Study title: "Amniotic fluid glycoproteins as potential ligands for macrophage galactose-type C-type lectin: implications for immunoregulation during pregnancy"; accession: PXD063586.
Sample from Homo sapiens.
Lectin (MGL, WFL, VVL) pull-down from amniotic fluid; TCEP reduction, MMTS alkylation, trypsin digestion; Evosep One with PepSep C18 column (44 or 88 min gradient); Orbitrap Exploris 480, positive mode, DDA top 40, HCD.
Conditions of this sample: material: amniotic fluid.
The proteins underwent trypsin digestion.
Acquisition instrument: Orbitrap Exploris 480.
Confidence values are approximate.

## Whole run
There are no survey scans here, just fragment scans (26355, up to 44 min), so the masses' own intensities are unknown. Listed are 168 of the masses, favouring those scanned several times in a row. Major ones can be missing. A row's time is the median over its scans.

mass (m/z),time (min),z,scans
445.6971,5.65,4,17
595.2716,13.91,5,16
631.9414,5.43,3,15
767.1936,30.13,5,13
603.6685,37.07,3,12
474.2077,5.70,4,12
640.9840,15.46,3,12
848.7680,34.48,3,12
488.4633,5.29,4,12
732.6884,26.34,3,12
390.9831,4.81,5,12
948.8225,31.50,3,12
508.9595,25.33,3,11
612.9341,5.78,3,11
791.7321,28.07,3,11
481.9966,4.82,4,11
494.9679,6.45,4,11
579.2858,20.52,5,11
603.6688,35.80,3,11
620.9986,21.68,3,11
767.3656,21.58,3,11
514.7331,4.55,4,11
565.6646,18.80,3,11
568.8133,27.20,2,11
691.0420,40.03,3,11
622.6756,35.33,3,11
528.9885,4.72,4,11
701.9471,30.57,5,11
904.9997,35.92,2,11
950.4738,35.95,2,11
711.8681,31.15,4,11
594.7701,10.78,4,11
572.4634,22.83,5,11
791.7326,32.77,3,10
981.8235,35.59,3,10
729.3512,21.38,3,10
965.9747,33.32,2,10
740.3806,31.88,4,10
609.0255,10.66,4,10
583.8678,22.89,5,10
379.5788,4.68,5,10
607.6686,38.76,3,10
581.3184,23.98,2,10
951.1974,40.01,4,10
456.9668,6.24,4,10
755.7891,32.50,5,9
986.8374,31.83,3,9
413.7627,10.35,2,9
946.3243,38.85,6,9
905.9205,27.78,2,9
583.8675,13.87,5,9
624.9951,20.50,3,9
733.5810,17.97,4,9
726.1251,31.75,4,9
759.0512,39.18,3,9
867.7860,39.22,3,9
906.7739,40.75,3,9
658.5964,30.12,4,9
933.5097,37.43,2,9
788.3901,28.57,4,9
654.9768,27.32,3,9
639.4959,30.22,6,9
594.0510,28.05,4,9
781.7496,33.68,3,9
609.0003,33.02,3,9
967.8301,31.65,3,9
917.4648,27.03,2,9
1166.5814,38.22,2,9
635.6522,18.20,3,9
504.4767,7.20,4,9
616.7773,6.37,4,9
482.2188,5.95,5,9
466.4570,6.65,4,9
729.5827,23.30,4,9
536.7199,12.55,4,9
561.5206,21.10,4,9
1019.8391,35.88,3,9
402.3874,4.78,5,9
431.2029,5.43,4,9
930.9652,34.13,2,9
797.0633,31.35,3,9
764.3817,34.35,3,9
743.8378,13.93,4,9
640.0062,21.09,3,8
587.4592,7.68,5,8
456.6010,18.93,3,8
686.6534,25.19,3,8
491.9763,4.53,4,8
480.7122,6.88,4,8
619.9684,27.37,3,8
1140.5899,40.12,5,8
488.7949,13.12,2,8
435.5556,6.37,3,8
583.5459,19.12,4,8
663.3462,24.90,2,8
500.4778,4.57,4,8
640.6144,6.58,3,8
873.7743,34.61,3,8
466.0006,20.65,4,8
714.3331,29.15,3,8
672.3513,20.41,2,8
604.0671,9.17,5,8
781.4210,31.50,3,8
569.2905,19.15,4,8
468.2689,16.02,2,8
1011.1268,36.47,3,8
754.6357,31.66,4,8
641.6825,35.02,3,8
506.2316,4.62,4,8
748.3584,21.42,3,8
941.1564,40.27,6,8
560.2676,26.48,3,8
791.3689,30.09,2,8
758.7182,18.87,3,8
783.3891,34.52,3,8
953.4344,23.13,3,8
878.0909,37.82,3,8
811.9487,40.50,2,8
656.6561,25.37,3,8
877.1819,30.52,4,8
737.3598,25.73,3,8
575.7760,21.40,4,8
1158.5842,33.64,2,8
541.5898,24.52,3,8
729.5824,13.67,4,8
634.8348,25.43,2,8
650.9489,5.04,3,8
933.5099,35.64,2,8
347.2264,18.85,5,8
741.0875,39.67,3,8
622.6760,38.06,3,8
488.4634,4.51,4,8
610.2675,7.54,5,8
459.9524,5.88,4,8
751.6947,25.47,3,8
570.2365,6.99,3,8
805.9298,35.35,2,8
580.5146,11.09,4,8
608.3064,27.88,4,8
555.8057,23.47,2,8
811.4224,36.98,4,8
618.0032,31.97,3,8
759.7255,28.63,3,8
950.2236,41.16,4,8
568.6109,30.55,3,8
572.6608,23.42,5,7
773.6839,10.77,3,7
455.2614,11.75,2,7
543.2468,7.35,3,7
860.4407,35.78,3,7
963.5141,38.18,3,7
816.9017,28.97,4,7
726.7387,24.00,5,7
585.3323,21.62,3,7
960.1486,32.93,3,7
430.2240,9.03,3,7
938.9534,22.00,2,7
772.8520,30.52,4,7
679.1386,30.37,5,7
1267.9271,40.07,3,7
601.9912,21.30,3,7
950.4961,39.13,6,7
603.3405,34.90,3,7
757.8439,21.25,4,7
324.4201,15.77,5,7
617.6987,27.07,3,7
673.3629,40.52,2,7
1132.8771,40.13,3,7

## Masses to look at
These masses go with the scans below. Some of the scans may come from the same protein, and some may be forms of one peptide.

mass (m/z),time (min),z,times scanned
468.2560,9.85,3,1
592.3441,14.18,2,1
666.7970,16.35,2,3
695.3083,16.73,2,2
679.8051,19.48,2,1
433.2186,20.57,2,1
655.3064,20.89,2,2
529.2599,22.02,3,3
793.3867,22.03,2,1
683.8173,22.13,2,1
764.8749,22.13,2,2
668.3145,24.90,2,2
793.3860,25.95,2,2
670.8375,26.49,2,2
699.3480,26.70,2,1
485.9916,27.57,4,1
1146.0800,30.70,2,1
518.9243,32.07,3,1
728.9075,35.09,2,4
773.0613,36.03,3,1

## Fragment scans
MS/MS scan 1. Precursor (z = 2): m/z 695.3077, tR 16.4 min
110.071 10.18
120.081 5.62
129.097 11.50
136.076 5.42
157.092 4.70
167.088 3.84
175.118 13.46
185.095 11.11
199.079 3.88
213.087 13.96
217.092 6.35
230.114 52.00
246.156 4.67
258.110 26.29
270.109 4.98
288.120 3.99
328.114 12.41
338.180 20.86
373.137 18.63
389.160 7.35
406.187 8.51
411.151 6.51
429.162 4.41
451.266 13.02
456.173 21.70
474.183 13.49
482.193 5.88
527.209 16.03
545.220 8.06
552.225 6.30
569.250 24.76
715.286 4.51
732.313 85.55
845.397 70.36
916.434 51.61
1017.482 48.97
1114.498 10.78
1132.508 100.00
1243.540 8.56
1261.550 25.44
First choice: [+57.0215]-AEDTAIYYC[+57.0215]AR
Assignment confidence: 0.85
Lower-ranked matches: none of these (0.15)
Peak labels: y1 175.12, y2 246.16, y3 406.19, y4 569.25, y5 732.31, y6 845.40, y7 916.43, y8 1017.48, y9 1132.51, y10 1261.55, b2 258.11, b3 373.14, b4 474.18, b5 545.22, y3-NH3 389.16, y4-NH3 552.23, y5-NH3 715.29, y9-H2O 1114.50, y10-H2O 1243.54, b4-H2O 456.17, b5-H2O 527.21, a2 230.11, internal-DTA-H2O 270.11, internal-DTA 288.12, Imm-Y 136.08

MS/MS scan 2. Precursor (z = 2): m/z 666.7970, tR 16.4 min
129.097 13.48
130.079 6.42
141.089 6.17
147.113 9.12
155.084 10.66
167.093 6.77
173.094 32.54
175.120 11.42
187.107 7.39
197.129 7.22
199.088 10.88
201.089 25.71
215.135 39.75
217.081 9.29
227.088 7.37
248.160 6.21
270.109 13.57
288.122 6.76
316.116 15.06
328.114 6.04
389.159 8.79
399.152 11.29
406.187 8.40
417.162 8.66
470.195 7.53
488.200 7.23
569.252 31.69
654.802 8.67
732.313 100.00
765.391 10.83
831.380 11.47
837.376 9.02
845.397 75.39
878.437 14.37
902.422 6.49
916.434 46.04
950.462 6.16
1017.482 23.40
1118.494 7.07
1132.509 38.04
Compared with scan 1, this peptide measures about 57.02 Da lighter. Recurring here: scan 1's y1, y3, y4, y5, y6, y7, y8 and y9. Shifted by that mass: that scan's b2 to 201.09, b3 to 316.12, b4 to 417.16, b5 to 488.20.
First choice: AEDTAIYYC[+57.0215]AR
Assignment confidence: 0.99
Lower-ranked matches: n/a
Peak labels: y1 175.12, y3 406.19, y4 569.25, y5 732.31, y6 845.40, y7 916.43, y8 1017.48, y9 1132.51, b2 201.09, b3 316.12, b4 417.16, b5 488.20, y3-NH3 389.16, b4-H2O 399.15, a2 173.09, a3 288.12, internal-DT 217.08

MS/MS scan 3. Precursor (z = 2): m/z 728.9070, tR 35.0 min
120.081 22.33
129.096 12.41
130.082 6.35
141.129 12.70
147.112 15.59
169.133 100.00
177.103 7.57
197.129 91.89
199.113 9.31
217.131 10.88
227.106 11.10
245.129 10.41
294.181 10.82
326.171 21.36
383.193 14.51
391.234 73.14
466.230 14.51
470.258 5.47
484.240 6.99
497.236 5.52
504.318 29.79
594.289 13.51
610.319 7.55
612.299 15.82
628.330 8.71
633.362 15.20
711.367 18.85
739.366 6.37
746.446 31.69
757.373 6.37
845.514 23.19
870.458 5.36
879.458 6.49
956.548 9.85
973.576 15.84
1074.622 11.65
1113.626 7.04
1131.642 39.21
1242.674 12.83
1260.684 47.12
First choice: [+26.0157]-VAEGTQVLELPFK
Assignment confidence: 0.90
Lower-ranked matches: n/a
Protein: Antithrombin-III (SERPINC1, P01008)
Peak labels: y1 147.11, y2 294.18, y3 391.23, y4 504.32, y5 633.36, y6 746.45, y7 845.51, y8 973.58, y9 1074.62, y10 1131.64, y11 1260.68, b2 197.13, b3 326.17, b4 383.19, b5 484.24, b6 612.30, b7 711.37, y8-NH3 956.55, y10-H2O 1113.63, y11-H2O 1242.67, b5-H2O 466.23, b6-H2O 594.29, a2 169.13, internal-PF 245.13, internal-QVLE 470.26, Imm-F 120.08

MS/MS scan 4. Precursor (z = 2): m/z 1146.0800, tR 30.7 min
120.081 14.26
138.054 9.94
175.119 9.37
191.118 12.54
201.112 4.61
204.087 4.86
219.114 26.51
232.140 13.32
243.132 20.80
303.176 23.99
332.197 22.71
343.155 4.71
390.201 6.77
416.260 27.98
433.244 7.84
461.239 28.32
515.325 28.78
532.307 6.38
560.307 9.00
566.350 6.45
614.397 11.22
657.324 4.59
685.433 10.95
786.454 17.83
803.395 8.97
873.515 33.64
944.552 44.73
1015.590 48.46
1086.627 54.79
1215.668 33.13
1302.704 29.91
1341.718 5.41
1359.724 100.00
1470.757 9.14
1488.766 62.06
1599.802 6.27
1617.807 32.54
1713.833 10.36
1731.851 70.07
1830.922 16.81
First choice: AFLEVNEEGSEAAASTAVVIAGR
Assignment confidence: 0.99
Lower-ranked matches: n/a
Protein: Antithrombin-III (SERPINC1, P01008)
Peak labels: y1 175.12, y2 232.14, y3 303.18, y4 416.26, y5 515.33, y6 614.40, y7 685.43, y9 873.52, y10 944.55, y11 1015.59, y12 1086.63, y13 1215.67, y14 1302.70, y15 1359.72, y16 1488.77, y17 1617.81, y18 1731.85, y19 1830.92, b2 219.11, b3 332.20, b4 461.24, b5 560.31, b7 803.40, y15-H2O 1341.72, y16-H2O 1470.76, y17-H2O 1599.80, y18-H2O 1713.83, b6-NH3 657.32, a2 191.12, a4 433.24, internal-LE 243.13, internal-FLE 390.20, Imm-F 120.08

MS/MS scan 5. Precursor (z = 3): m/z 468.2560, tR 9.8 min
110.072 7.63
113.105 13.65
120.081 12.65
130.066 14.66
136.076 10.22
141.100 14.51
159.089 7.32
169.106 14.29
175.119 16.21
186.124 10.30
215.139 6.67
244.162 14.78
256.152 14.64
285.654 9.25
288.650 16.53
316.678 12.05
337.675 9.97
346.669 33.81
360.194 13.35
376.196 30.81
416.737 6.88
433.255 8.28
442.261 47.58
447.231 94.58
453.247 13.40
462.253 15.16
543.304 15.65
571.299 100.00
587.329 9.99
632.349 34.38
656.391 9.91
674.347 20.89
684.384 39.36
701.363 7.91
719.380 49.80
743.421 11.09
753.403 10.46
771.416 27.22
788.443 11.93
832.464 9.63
First choice: RVWELSK[+57.0215]ANSR
Assignment confidence: 0.90
Lower-ranked matches: n/a
Protein: Antithrombin-III (SERPINC1, P01008)
Peak labels: y1 175.12, y3 376.20, y4 447.23, y5 632.35, y5++ 316.68, y6 719.38, y6++ 360.19, y7 832.46, y7++ 416.74, b3 442.26, b4 571.30, b5 684.38, b6 771.42, y6-H2O 701.36, b6-H2O 753.40, a4 543.30, a5 656.39, a6 743.42, parent-H2O+++ 462.25

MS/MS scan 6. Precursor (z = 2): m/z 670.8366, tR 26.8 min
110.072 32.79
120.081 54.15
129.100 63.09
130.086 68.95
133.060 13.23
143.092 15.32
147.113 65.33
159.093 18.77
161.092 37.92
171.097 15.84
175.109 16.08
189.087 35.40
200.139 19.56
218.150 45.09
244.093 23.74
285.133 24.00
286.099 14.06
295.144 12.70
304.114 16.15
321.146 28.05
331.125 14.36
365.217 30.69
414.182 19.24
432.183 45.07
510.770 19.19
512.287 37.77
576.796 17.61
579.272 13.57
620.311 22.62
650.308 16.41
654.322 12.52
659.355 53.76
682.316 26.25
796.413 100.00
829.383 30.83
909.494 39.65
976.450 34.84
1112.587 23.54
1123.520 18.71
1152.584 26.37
First choice: TSDQIHFFFAK
Assignment confidence: 0.99
Lower-ranked matches: n/a
Protein: Antithrombin-III (SERPINC1, P01008)
Peak labels: y1 147.11, y2 218.15, y3 365.22, y4 512.29, y5 659.36, y6 796.41, y7 909.49, y9 1152.58, y9++ 576.80, y10++ 620.31, b2 189.09, b3 304.11, b6 682.32, b7 829.38, b8 976.45, b9 1123.52, y1-NH3 130.09, y2-H2O 200.14, y8-NH3++ 510.77, a2 161.09, a6 654.32, internal-DQ 244.09, internal-HF 285.13, internal-FF 295.14, internal-SDQ 331.13, internal-HFFF 579.27, Imm-H 110.07, Imm-F 120.08

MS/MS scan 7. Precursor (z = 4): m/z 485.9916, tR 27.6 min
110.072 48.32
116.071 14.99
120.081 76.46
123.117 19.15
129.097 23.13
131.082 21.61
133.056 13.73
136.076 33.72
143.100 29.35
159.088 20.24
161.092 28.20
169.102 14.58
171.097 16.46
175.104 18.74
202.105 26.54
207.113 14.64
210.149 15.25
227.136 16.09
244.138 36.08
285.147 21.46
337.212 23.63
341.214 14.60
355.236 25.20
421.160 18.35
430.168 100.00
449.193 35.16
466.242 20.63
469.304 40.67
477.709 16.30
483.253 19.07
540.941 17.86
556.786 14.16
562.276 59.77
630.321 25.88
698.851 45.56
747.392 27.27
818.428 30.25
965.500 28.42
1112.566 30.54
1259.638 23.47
Compared with scan 6, this peptide measures about 600.28 Da heavier. Moved by the same mass: that scan's y1 to 747.39 (y5 here), y2 to 818.43 (y6 here), y3 to 965.50 (y7 here), y4 to 1112.57 (y8 here), y5 to 1259.64 (y9 here).
First choice: TSDQIHFFFAK[+57.0215]LNC[+57.0215]R
Assignment confidence: 0.90
Lower-ranked matches: n/a
Protein: Antithrombin-III (SERPINC1, P01008)
Peak labels: y3 449.19, y4 562.28, y5 747.39, y6 818.43, y7 965.50, y7++ 483.25, y8 1112.57, y8++ 556.79, y9 1259.64, y9++ 630.32, y10++ 698.85, a2 161.09, Imm-H 110.07, Imm-F 120.08

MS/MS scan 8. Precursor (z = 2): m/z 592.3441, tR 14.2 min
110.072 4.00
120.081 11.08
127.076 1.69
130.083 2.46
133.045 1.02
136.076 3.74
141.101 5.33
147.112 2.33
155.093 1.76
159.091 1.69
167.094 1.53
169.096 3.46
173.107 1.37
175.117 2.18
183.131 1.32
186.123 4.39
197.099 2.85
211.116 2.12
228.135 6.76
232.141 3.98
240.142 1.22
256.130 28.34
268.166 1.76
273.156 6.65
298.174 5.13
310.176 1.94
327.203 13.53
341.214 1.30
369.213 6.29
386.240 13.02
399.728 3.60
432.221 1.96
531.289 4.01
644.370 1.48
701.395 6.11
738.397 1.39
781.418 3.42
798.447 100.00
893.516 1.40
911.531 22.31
First choice: SK[+57.0215]LPGIVAEGR
Assignment confidence: 0.40
Lower-ranked matches: [+57.0215]-SKLPGIVAEGR (0.30); none of these (0.30)
Protein: Antithrombin-III (SERPINC1, P01008), if the peptide is right
Peak labels (top candidate): y1 175.12, y2 232.14, y4 432.22, y5 531.29, y6 644.37, y7 701.40, y8 798.45, y8++ 399.73, y9 911.53, b2 273.16, b3 386.24, b6++ 327.20, y8-NH3 781.42, y9-H2O 893.52, b2-NH3 256.13, b3-NH3 369.21, internal-LPG 268.17

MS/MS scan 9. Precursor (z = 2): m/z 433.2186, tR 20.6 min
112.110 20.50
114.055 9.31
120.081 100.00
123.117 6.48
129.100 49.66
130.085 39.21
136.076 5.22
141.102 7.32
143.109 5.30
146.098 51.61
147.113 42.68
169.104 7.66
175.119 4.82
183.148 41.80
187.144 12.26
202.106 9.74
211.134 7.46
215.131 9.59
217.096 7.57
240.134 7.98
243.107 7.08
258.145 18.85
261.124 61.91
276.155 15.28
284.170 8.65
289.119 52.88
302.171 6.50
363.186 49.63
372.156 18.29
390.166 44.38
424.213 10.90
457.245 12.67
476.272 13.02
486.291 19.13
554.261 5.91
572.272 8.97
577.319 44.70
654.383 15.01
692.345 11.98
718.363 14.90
First choice: [+26.0157]-FDTISEK
Assignment confidence: 0.85
Lower-ranked matches: none of these (0.15)
Protein: Antithrombin-III (SERPINC1, P01008)
Peak labels: y1 147.11, y2 276.16, y3 363.19, y4 476.27, y5 577.32, y6 692.35, b2 289.12, b3 390.17, y1-NH3 130.09, y2-H2O 258.15, b3-H2O 372.16, b5-H2O 572.27, a1 146.10, a2 261.12, parent-H2O++ 424.21, internal-TIS 302.17, Imm-F 120.08

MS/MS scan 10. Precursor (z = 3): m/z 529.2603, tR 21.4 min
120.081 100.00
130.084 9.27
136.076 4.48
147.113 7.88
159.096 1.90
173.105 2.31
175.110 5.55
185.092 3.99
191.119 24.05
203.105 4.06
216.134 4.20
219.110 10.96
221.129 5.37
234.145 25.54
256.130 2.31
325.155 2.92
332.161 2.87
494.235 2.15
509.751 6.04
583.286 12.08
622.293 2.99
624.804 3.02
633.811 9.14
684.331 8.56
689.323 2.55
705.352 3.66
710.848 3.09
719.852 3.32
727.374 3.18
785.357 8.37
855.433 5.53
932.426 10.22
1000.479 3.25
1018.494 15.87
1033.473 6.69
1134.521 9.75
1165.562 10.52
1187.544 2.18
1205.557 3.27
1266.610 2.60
First choice: FATTFYQH[+57.0215]LADSK
Assignment confidence: 0.60
Lower-ranked matches: FATTFYQHLAD[+57.0215]SK (0.10); none of these (0.30)
Protein: Antithrombin-III (SERPINC1, P01008), if the peptide is right
Peak labels (top candidate): y1 147.11, y2 234.15, y6 727.37, y7 855.43, y8 1018.49, y8++ 509.75, y9 1165.56, y9++ 583.29, y10 1266.61, y10++ 633.81, y11++ 684.33, y12++ 719.85, b2 219.11, y2-H2O 216.13, y8-H2O 1000.48, y10-H2O++ 624.80, y12-H2O++ 710.85, a2 191.12, internal-TT-H2O 185.09, internal-TT 203.11, internal-H[+57.0215]LAD 494.24, Imm-F 120.08, Imm-Y 136.08

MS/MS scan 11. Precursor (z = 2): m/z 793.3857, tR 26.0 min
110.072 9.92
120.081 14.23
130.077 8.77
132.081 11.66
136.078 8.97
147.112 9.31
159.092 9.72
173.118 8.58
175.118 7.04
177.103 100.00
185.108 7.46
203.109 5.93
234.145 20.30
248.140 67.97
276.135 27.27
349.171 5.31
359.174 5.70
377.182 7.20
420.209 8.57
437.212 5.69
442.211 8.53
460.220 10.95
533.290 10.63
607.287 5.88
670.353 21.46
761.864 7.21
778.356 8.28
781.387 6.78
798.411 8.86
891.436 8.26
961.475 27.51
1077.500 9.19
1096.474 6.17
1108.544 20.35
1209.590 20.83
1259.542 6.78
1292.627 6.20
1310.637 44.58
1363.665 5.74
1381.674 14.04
First choice: [+57.0215]-FATTFYQHLADSK
Assignment confidence: 0.80
Lower-ranked matches: none of these (0.20)
Protein: Antithrombin-III (SERPINC1, P01008), if the peptide is right
Peak labels: y1 147.11, y2 234.15, y3 349.17, y4 420.21, y5 533.29, y6 670.35, y7 798.41, y8 961.48, y9 1108.54, y10 1209.59, y11 1310.64, y12 1381.67, b2 276.14, b3 377.18, y7-NH3 781.39, y11-H2O 1292.63, y12-H2O 1363.67, b3-H2O 359.17, b4-H2O 460.22, b5-H2O 607.29, a1 177.10, a2 248.14, internal-HLAD 437.21, Imm-H 110.07, Imm-F 120.08

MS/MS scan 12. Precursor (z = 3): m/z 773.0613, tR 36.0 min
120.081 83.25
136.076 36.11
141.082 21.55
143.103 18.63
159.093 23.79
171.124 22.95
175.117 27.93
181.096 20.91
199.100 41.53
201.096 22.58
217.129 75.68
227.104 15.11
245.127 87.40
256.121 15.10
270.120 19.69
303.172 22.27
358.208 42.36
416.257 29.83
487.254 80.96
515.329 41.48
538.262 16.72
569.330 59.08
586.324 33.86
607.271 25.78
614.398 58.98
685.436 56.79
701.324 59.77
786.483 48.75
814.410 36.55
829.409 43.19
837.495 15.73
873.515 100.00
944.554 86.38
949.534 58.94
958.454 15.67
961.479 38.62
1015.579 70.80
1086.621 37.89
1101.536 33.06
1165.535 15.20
Relative to scan 4, the neutral mass is about 26.02 Da heavier. The peaks in common include scan 4's y4, y5, y6, y7, y9, y10, y11 and y12. Shifted by that mass: scan 4's b2 to 245.13, b3 to 358.21, b4 to 487.25, b5 to 586.32, b7 to 829.41.
First choice: [+26.0157]-AFLEVNEEGSEAAASTAVVIAGR
Assignment confidence: 0.85
Lower-ranked matches: none of these (0.15)
Protein: Antithrombin-III (SERPINC1, P01008)
Peak labels: y1 175.12, y3 303.17, y4 416.26, y5 515.33, y6 614.40, y7 685.44, y8 786.48, y9 873.52, y10 944.55, y11 1015.58, y12 1086.62, b2 245.13, b3 358.21, b4 487.25, b5 586.32, b7 829.41, b8 958.45, y22-H2O++ 1101.54, Imm-F 120.08

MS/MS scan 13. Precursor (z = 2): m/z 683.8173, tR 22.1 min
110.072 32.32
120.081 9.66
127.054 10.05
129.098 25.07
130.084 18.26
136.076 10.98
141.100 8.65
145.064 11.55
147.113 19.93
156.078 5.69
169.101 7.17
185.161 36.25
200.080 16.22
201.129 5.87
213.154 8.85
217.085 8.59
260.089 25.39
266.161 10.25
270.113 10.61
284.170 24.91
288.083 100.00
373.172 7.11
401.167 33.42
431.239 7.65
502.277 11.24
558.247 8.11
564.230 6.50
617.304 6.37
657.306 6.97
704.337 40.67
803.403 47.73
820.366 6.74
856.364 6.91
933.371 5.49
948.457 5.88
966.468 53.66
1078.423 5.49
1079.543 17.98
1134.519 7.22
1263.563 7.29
First choice: [+57.0215]-DDLYVSDAFHK
Assignment confidence: 0.60
Lower-ranked matches: DD[+57.0215]LYVSDAFHK (0.05); D[+57.0215]DLYVSDAFHK (0.05); none of these (0.30)
Protein: Antithrombin-III (SERPINC1, P01008), if the peptide is right
Peak labels (top candidate): y1 147.11, y2 284.17, y3 431.24, y4 502.28, y5 617.30, y6 704.34, y7 803.40, y8 966.47, y9 1079.54, b2 288.08, b3 401.17, b4 564.23, y1-NH3 130.08, y2-H2O 266.16, y8-H2O 948.46, a2 260.09, a3 373.17, Imm-H 110.07, Imm-F 120.08, Imm-Y 136.08

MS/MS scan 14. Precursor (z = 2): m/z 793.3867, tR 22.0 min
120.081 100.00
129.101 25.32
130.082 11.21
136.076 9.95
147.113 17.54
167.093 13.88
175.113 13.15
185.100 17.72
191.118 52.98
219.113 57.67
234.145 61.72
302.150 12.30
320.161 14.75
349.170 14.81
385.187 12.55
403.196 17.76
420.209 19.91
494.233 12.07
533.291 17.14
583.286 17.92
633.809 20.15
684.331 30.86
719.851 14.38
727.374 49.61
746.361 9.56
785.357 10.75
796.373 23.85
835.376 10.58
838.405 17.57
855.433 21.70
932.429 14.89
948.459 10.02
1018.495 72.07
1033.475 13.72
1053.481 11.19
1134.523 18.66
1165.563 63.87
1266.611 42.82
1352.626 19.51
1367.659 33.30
First choice: FATTFYQH[+57.0215]LADSK
Assignment confidence: 0.90
Lower-ranked matches: n/a
Protein: Antithrombin-III (SERPINC1, P01008)
Peak labels: y1 147.11, y2 234.15, y3 349.17, y4 420.21, y5 533.29, y6 727.37, y7 855.43, y8 1018.50, y9 1165.56, y9++ 583.29, y10 1266.61, y10++ 633.81, y11 1367.66, y11++ 684.33, y12++ 719.85, b2 219.11, b3 320.16, b8 1053.48, b11 1352.63, y1-H2O 129.10, y7-NH3 838.41, b3-H2O 302.15, b4-H2O 403.20, a2 191.12, internal-H[+57.0215]LAD 494.23, Imm-F 120.08, Imm-Y 136.08

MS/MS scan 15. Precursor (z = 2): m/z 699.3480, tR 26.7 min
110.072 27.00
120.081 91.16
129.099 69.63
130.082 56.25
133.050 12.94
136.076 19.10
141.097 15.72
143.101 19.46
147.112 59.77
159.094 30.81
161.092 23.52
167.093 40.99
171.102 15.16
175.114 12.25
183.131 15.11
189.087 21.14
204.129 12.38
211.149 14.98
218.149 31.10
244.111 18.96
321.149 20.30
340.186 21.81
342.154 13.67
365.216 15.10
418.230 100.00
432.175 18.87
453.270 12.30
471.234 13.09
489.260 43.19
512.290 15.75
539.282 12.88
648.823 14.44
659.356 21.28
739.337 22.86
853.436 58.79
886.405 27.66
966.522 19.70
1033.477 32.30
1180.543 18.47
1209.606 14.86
Relative to scan 6, the neutral mass is about 57.02 Da heavier. Shared peaks include that scan's b2, y1, y2, y3, y4 and y5. Moved by the same mass: scan 6's b6 to 739.34, b7 to 886.41, b8 to 1033.48, b9 to 1180.54, y6 to 853.44.
First choice: TSDQIH[+57.0215]FFFAK
Assignment confidence: 0.90
Lower-ranked matches: n/a
Protein: Antithrombin-III (SERPINC1, P01008)
Peak labels: y1 147.11, y2 218.15, y3 365.22, y4 512.29, y5 659.36, y6 853.44, y7 966.52, y9 1209.61, y10++ 648.82, b2 189.09, b4 432.18, b6 739.34, b7 886.41, b8 1033.48, b9 1180.54, y8-NH3++ 539.28, a2 161.09, internal-H[+57.0215]F 342.15, Imm-H 110.07, Imm-F 120.08

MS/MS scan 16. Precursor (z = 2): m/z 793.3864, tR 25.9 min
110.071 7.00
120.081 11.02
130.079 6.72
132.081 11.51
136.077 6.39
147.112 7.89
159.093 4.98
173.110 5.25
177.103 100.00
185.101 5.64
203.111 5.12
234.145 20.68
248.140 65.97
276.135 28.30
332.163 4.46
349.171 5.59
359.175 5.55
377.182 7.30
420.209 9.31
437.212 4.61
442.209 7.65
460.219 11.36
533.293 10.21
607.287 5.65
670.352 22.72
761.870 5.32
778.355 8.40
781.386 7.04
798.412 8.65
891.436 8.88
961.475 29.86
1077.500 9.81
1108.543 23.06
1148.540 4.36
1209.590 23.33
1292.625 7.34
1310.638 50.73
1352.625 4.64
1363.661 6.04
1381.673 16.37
Same precursor as scan 14, but 4 min later. A modification may sit on another residue here, which would move the fragments between the two sites. Recurring here: scan 14's b11, y1, y2, y3, y4 and y5.
First choice: [+57.0215]-FATTFYQHLADSK
Assignment confidence: 0.80
Lower-ranked matches: none of these (0.20)
Protein: Antithrombin-III (SERPINC1, P01008), if the peptide is right
Peak labels: y1 147.11, y2 234.15, y3 349.17, y4 420.21, y5 533.29, y6 670.35, y7 798.41, y8 961.48, y9 1108.54, y10 1209.59, y11 1310.64, y12 1381.67, b2 276.14, b3 377.18, b11 1352.63, y7-NH3 781.39, y11-H2O 1292.63, y12-H2O 1363.66, b3-H2O 359.18, b4-H2O 460.22, b5-H2O 607.29, a1 177.10, a2 248.14, internal-HLAD 437.21, Imm-H 110.07, Imm-F 120.08, Imm-Y 136.08

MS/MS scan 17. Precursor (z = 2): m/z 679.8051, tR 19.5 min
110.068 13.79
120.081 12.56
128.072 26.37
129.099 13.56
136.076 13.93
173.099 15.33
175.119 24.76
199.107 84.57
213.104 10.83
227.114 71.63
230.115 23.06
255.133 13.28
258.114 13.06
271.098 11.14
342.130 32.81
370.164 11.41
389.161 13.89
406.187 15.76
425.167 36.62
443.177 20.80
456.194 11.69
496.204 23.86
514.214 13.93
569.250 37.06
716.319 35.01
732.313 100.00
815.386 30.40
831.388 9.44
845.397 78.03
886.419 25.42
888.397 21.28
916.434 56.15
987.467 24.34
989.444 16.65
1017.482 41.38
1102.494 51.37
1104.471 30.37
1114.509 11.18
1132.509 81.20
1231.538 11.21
Compared with scan 2, this peptide measures about 26.02 Da heavier. The peaks in common include scan 2's y1, y3, y4, y5, y6, y7, y8 and y9. Shifted by that mass: scan 2's b3 to 342.13, b4 to 443.18, b5 to 514.21.
First choice: [+26.0157]-AEDTAIYYC[+57.0215]AR
Assignment confidence: 0.90
Lower-ranked matches: n/a
Peak labels: y1 175.12, y3 406.19, y4 569.25, y5 732.31, y6 845.40, y7 916.43, y8 1017.48, y9 1132.51, b3 342.13, b4 443.18, b5 514.21, y3-NH3 389.16, b4-H2O 425.17, b5-H2O 496.20, a2 199.11, Imm-Y 136.08

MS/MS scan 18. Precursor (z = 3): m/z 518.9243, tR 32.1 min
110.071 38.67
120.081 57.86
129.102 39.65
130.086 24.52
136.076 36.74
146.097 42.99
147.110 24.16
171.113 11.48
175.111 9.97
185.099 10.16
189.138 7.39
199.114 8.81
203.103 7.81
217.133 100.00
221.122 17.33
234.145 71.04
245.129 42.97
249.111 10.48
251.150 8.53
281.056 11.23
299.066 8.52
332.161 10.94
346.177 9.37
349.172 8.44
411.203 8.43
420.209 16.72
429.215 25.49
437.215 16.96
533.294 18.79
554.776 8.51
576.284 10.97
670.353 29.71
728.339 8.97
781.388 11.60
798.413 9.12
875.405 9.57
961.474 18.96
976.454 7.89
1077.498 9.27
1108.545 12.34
Relative to scan 14, the neutral mass is about 31.01 Da lighter. Shared peaks include that scan's y2, y3, y4 and y5.
First choice: [+26.0157]-FATTFYQHLADSK
Assignment confidence: 0.85
Lower-ranked matches: none of these (0.15)
Protein: Antithrombin-III (SERPINC1, P01008)
Peak labels: y2 234.15, y3 349.17, y4 420.21, y5 533.29, y6 670.35, y7 798.41, y8 961.47, y9 1108.55, y9++ 554.78, b2 245.13, b3 346.18, y1-H2O 129.10, y1-NH3 130.09, y7-NH3 781.39, b4-H2O 429.22, b5-H2O 576.28, a1 146.10, a2 217.13, internal-TT 203.10, internal-HL 251.15, internal-HLAD 437.22, Imm-H 110.07, Imm-F 120.08, Imm-Y 136.08

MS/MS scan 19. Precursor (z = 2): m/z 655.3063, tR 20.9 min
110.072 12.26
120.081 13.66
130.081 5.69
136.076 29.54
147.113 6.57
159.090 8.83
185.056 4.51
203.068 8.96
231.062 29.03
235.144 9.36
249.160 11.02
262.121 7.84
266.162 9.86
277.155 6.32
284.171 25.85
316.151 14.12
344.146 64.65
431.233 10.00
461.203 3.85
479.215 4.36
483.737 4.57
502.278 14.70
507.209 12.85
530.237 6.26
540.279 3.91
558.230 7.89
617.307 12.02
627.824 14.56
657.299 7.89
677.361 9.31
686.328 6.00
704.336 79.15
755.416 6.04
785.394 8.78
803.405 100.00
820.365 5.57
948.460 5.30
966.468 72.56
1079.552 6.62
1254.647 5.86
First choice: DDLYVSDAFHK
Assignment confidence: 0.99
Lower-ranked matches: n/a
Protein: Antithrombin-III (SERPINC1, P01008)
Peak labels: y1 147.11, y2 284.17, y4 502.28, y5 617.31, y6 704.34, y7 803.41, y8 966.47, y8++ 483.74, y9 1079.55, y9++ 540.28, b2 231.06, b3 344.15, b4 507.21, y2-H2O 266.16, y6-H2O 686.33, y7-H2O 785.39, y8-H2O 948.46, a2 203.07, a3 316.15, a4 479.22, internal-LY-CO 249.16, internal-LY 277.16, Imm-H 110.07, Imm-F 120.08, Imm-Y 136.08

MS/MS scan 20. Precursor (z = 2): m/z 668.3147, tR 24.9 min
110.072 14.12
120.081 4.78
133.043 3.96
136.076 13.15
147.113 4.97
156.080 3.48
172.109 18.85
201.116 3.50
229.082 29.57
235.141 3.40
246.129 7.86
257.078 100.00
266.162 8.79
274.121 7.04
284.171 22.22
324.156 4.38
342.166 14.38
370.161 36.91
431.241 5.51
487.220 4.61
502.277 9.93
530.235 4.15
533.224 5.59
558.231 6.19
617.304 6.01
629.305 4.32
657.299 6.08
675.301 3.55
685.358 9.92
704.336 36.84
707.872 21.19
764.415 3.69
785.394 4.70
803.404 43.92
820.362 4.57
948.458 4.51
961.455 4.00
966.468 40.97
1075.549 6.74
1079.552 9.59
Relative to scan 19, this peptide measures about 26.02 Da heavier. The peaks in common include scan 19's y1, y2, y4, y5, y6, y7, y8 and y9. Shifted by that mass: scan 19's b2 to 257.08, b3 to 370.16, b4 to 533.22.
First choice: [+26.0157]-DDLYVSDAFHK
Assignment confidence: 0.90
Lower-ranked matches: n/a
Protein: Antithrombin-III (SERPINC1, P01008)
Peak labels: y1 147.11, y2 284.17, y3 431.24, y4 502.28, y5 617.30, y6 704.34, y7 803.40, y8 966.47, y9 1079.55, b2 257.08, b3 370.16, b4 533.22, y2-H2O 266.16, y7-H2O 785.39, y8-H2O 948.46, a2 229.08, a3 342.17, Imm-H 110.07, Imm-F 120.08, Imm-Y 136.08

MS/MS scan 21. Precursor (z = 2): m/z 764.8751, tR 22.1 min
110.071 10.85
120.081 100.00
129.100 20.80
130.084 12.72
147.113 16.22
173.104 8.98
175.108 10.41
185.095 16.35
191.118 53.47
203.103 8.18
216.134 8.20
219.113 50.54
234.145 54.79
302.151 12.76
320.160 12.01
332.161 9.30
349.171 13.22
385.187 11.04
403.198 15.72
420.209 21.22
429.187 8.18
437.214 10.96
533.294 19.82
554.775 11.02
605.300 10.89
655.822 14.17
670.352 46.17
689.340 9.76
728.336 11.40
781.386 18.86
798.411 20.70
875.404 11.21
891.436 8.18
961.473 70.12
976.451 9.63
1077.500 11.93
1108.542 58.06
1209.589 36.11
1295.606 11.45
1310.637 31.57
Against scan 14, this peptide measures about 57.02 Da lighter. The peaks in common include that scan's b2, b3, y1, y2, y3, y4 and y5. Moved by the same mass: that scan's b11 to 1295.61, y6 to 670.35, y7 to 798.41, y8 to 961.47, y9 to 1108.54.
First choice: FATTFYQHLADSK
Assignment confidence: 0.99
Lower-ranked matches: n/a
Protein: Antithrombin-III (SERPINC1, P01008)
Peak labels: y1 147.11, y2 234.15, y3 349.17, y4 420.21, y5 533.29, y6 670.35, y7 798.41, y8 961.47, y9 1108.54, y9++ 554.78, y10 1209.59, y10++ 605.30, y11 1310.64, y11++ 655.82, b2 219.11, b3 320.16, b11 1295.61, y2-H2O 216.13, y7-NH3 781.39, b3-H2O 302.15, b4-H2O 403.20, a2 191.12, internal-TT-CO 175.11, internal-TT 203.10, internal-YQH 429.19, internal-HLAD 437.21, Imm-H 110.07, Imm-F 120.08

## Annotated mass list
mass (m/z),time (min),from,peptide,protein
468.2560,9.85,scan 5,RVWELSK[+57.0215]ANSR,SERPINC1
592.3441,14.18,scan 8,SK[+57.0215]LPGIVAEGR (only a guess),"SERPINC1, if the peptide is right"
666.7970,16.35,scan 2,AEDTAIYYC[+57.0215]AR,-
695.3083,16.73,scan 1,[+57.0215]-AEDTAIYYC[+57.0215]AR,-
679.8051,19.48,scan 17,[+26.0157]-AEDTAIYYC[+57.0215]AR,-
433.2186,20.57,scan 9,[+26.0157]-FDTISEK,SERPINC1
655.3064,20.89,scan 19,DDLYVSDAFHK,SERPINC1
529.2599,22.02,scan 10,FATTFYQH[+57.0215]LADSK (uncertain),"SERPINC1, if the peptide is right"
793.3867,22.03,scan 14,FATTFYQH[+57.0215]LADSK,SERPINC1
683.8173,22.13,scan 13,[+57.0215]-DDLYVSDAFHK (uncertain),"SERPINC1, if the peptide is right"
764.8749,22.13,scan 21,FATTFYQHLADSK,SERPINC1
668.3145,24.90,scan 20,[+26.0157]-DDLYVSDAFHK,SERPINC1
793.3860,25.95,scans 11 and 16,[+57.0215]-FATTFYQHLADSK (uncertain),"SERPINC1, if the peptide is right"
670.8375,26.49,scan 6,TSDQIHFFFAK,SERPINC1
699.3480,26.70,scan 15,TSDQIH[+57.0215]FFFAK,SERPINC1
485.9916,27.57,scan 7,TSDQIHFFFAK[+57.0215]LNC[+57.0215]R,SERPINC1
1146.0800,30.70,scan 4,AFLEVNEEGSEAAASTAVVIAGR,SERPINC1
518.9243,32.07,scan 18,[+26.0157]-FATTFYQHLADSK,SERPINC1
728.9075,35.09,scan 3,[+26.0157]-VAEGTQVLELPFK,SERPINC1
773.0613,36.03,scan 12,[+26.0157]-AFLEVNEEGSEAAASTAVVIAGR,SERPINC1

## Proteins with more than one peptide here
- Scans 3, 4, 5, 6, 7, 9, 12, 14, 15, 18, 19, 20 and 21: 8 peptides of Antithrombin-III (SERPINC1, P01008). These scans cover residues 79-102, 140-161, 295-307 and 392-425 of its 464 residues. Scans 8, 10, 11, 13 and 16 may belong here too.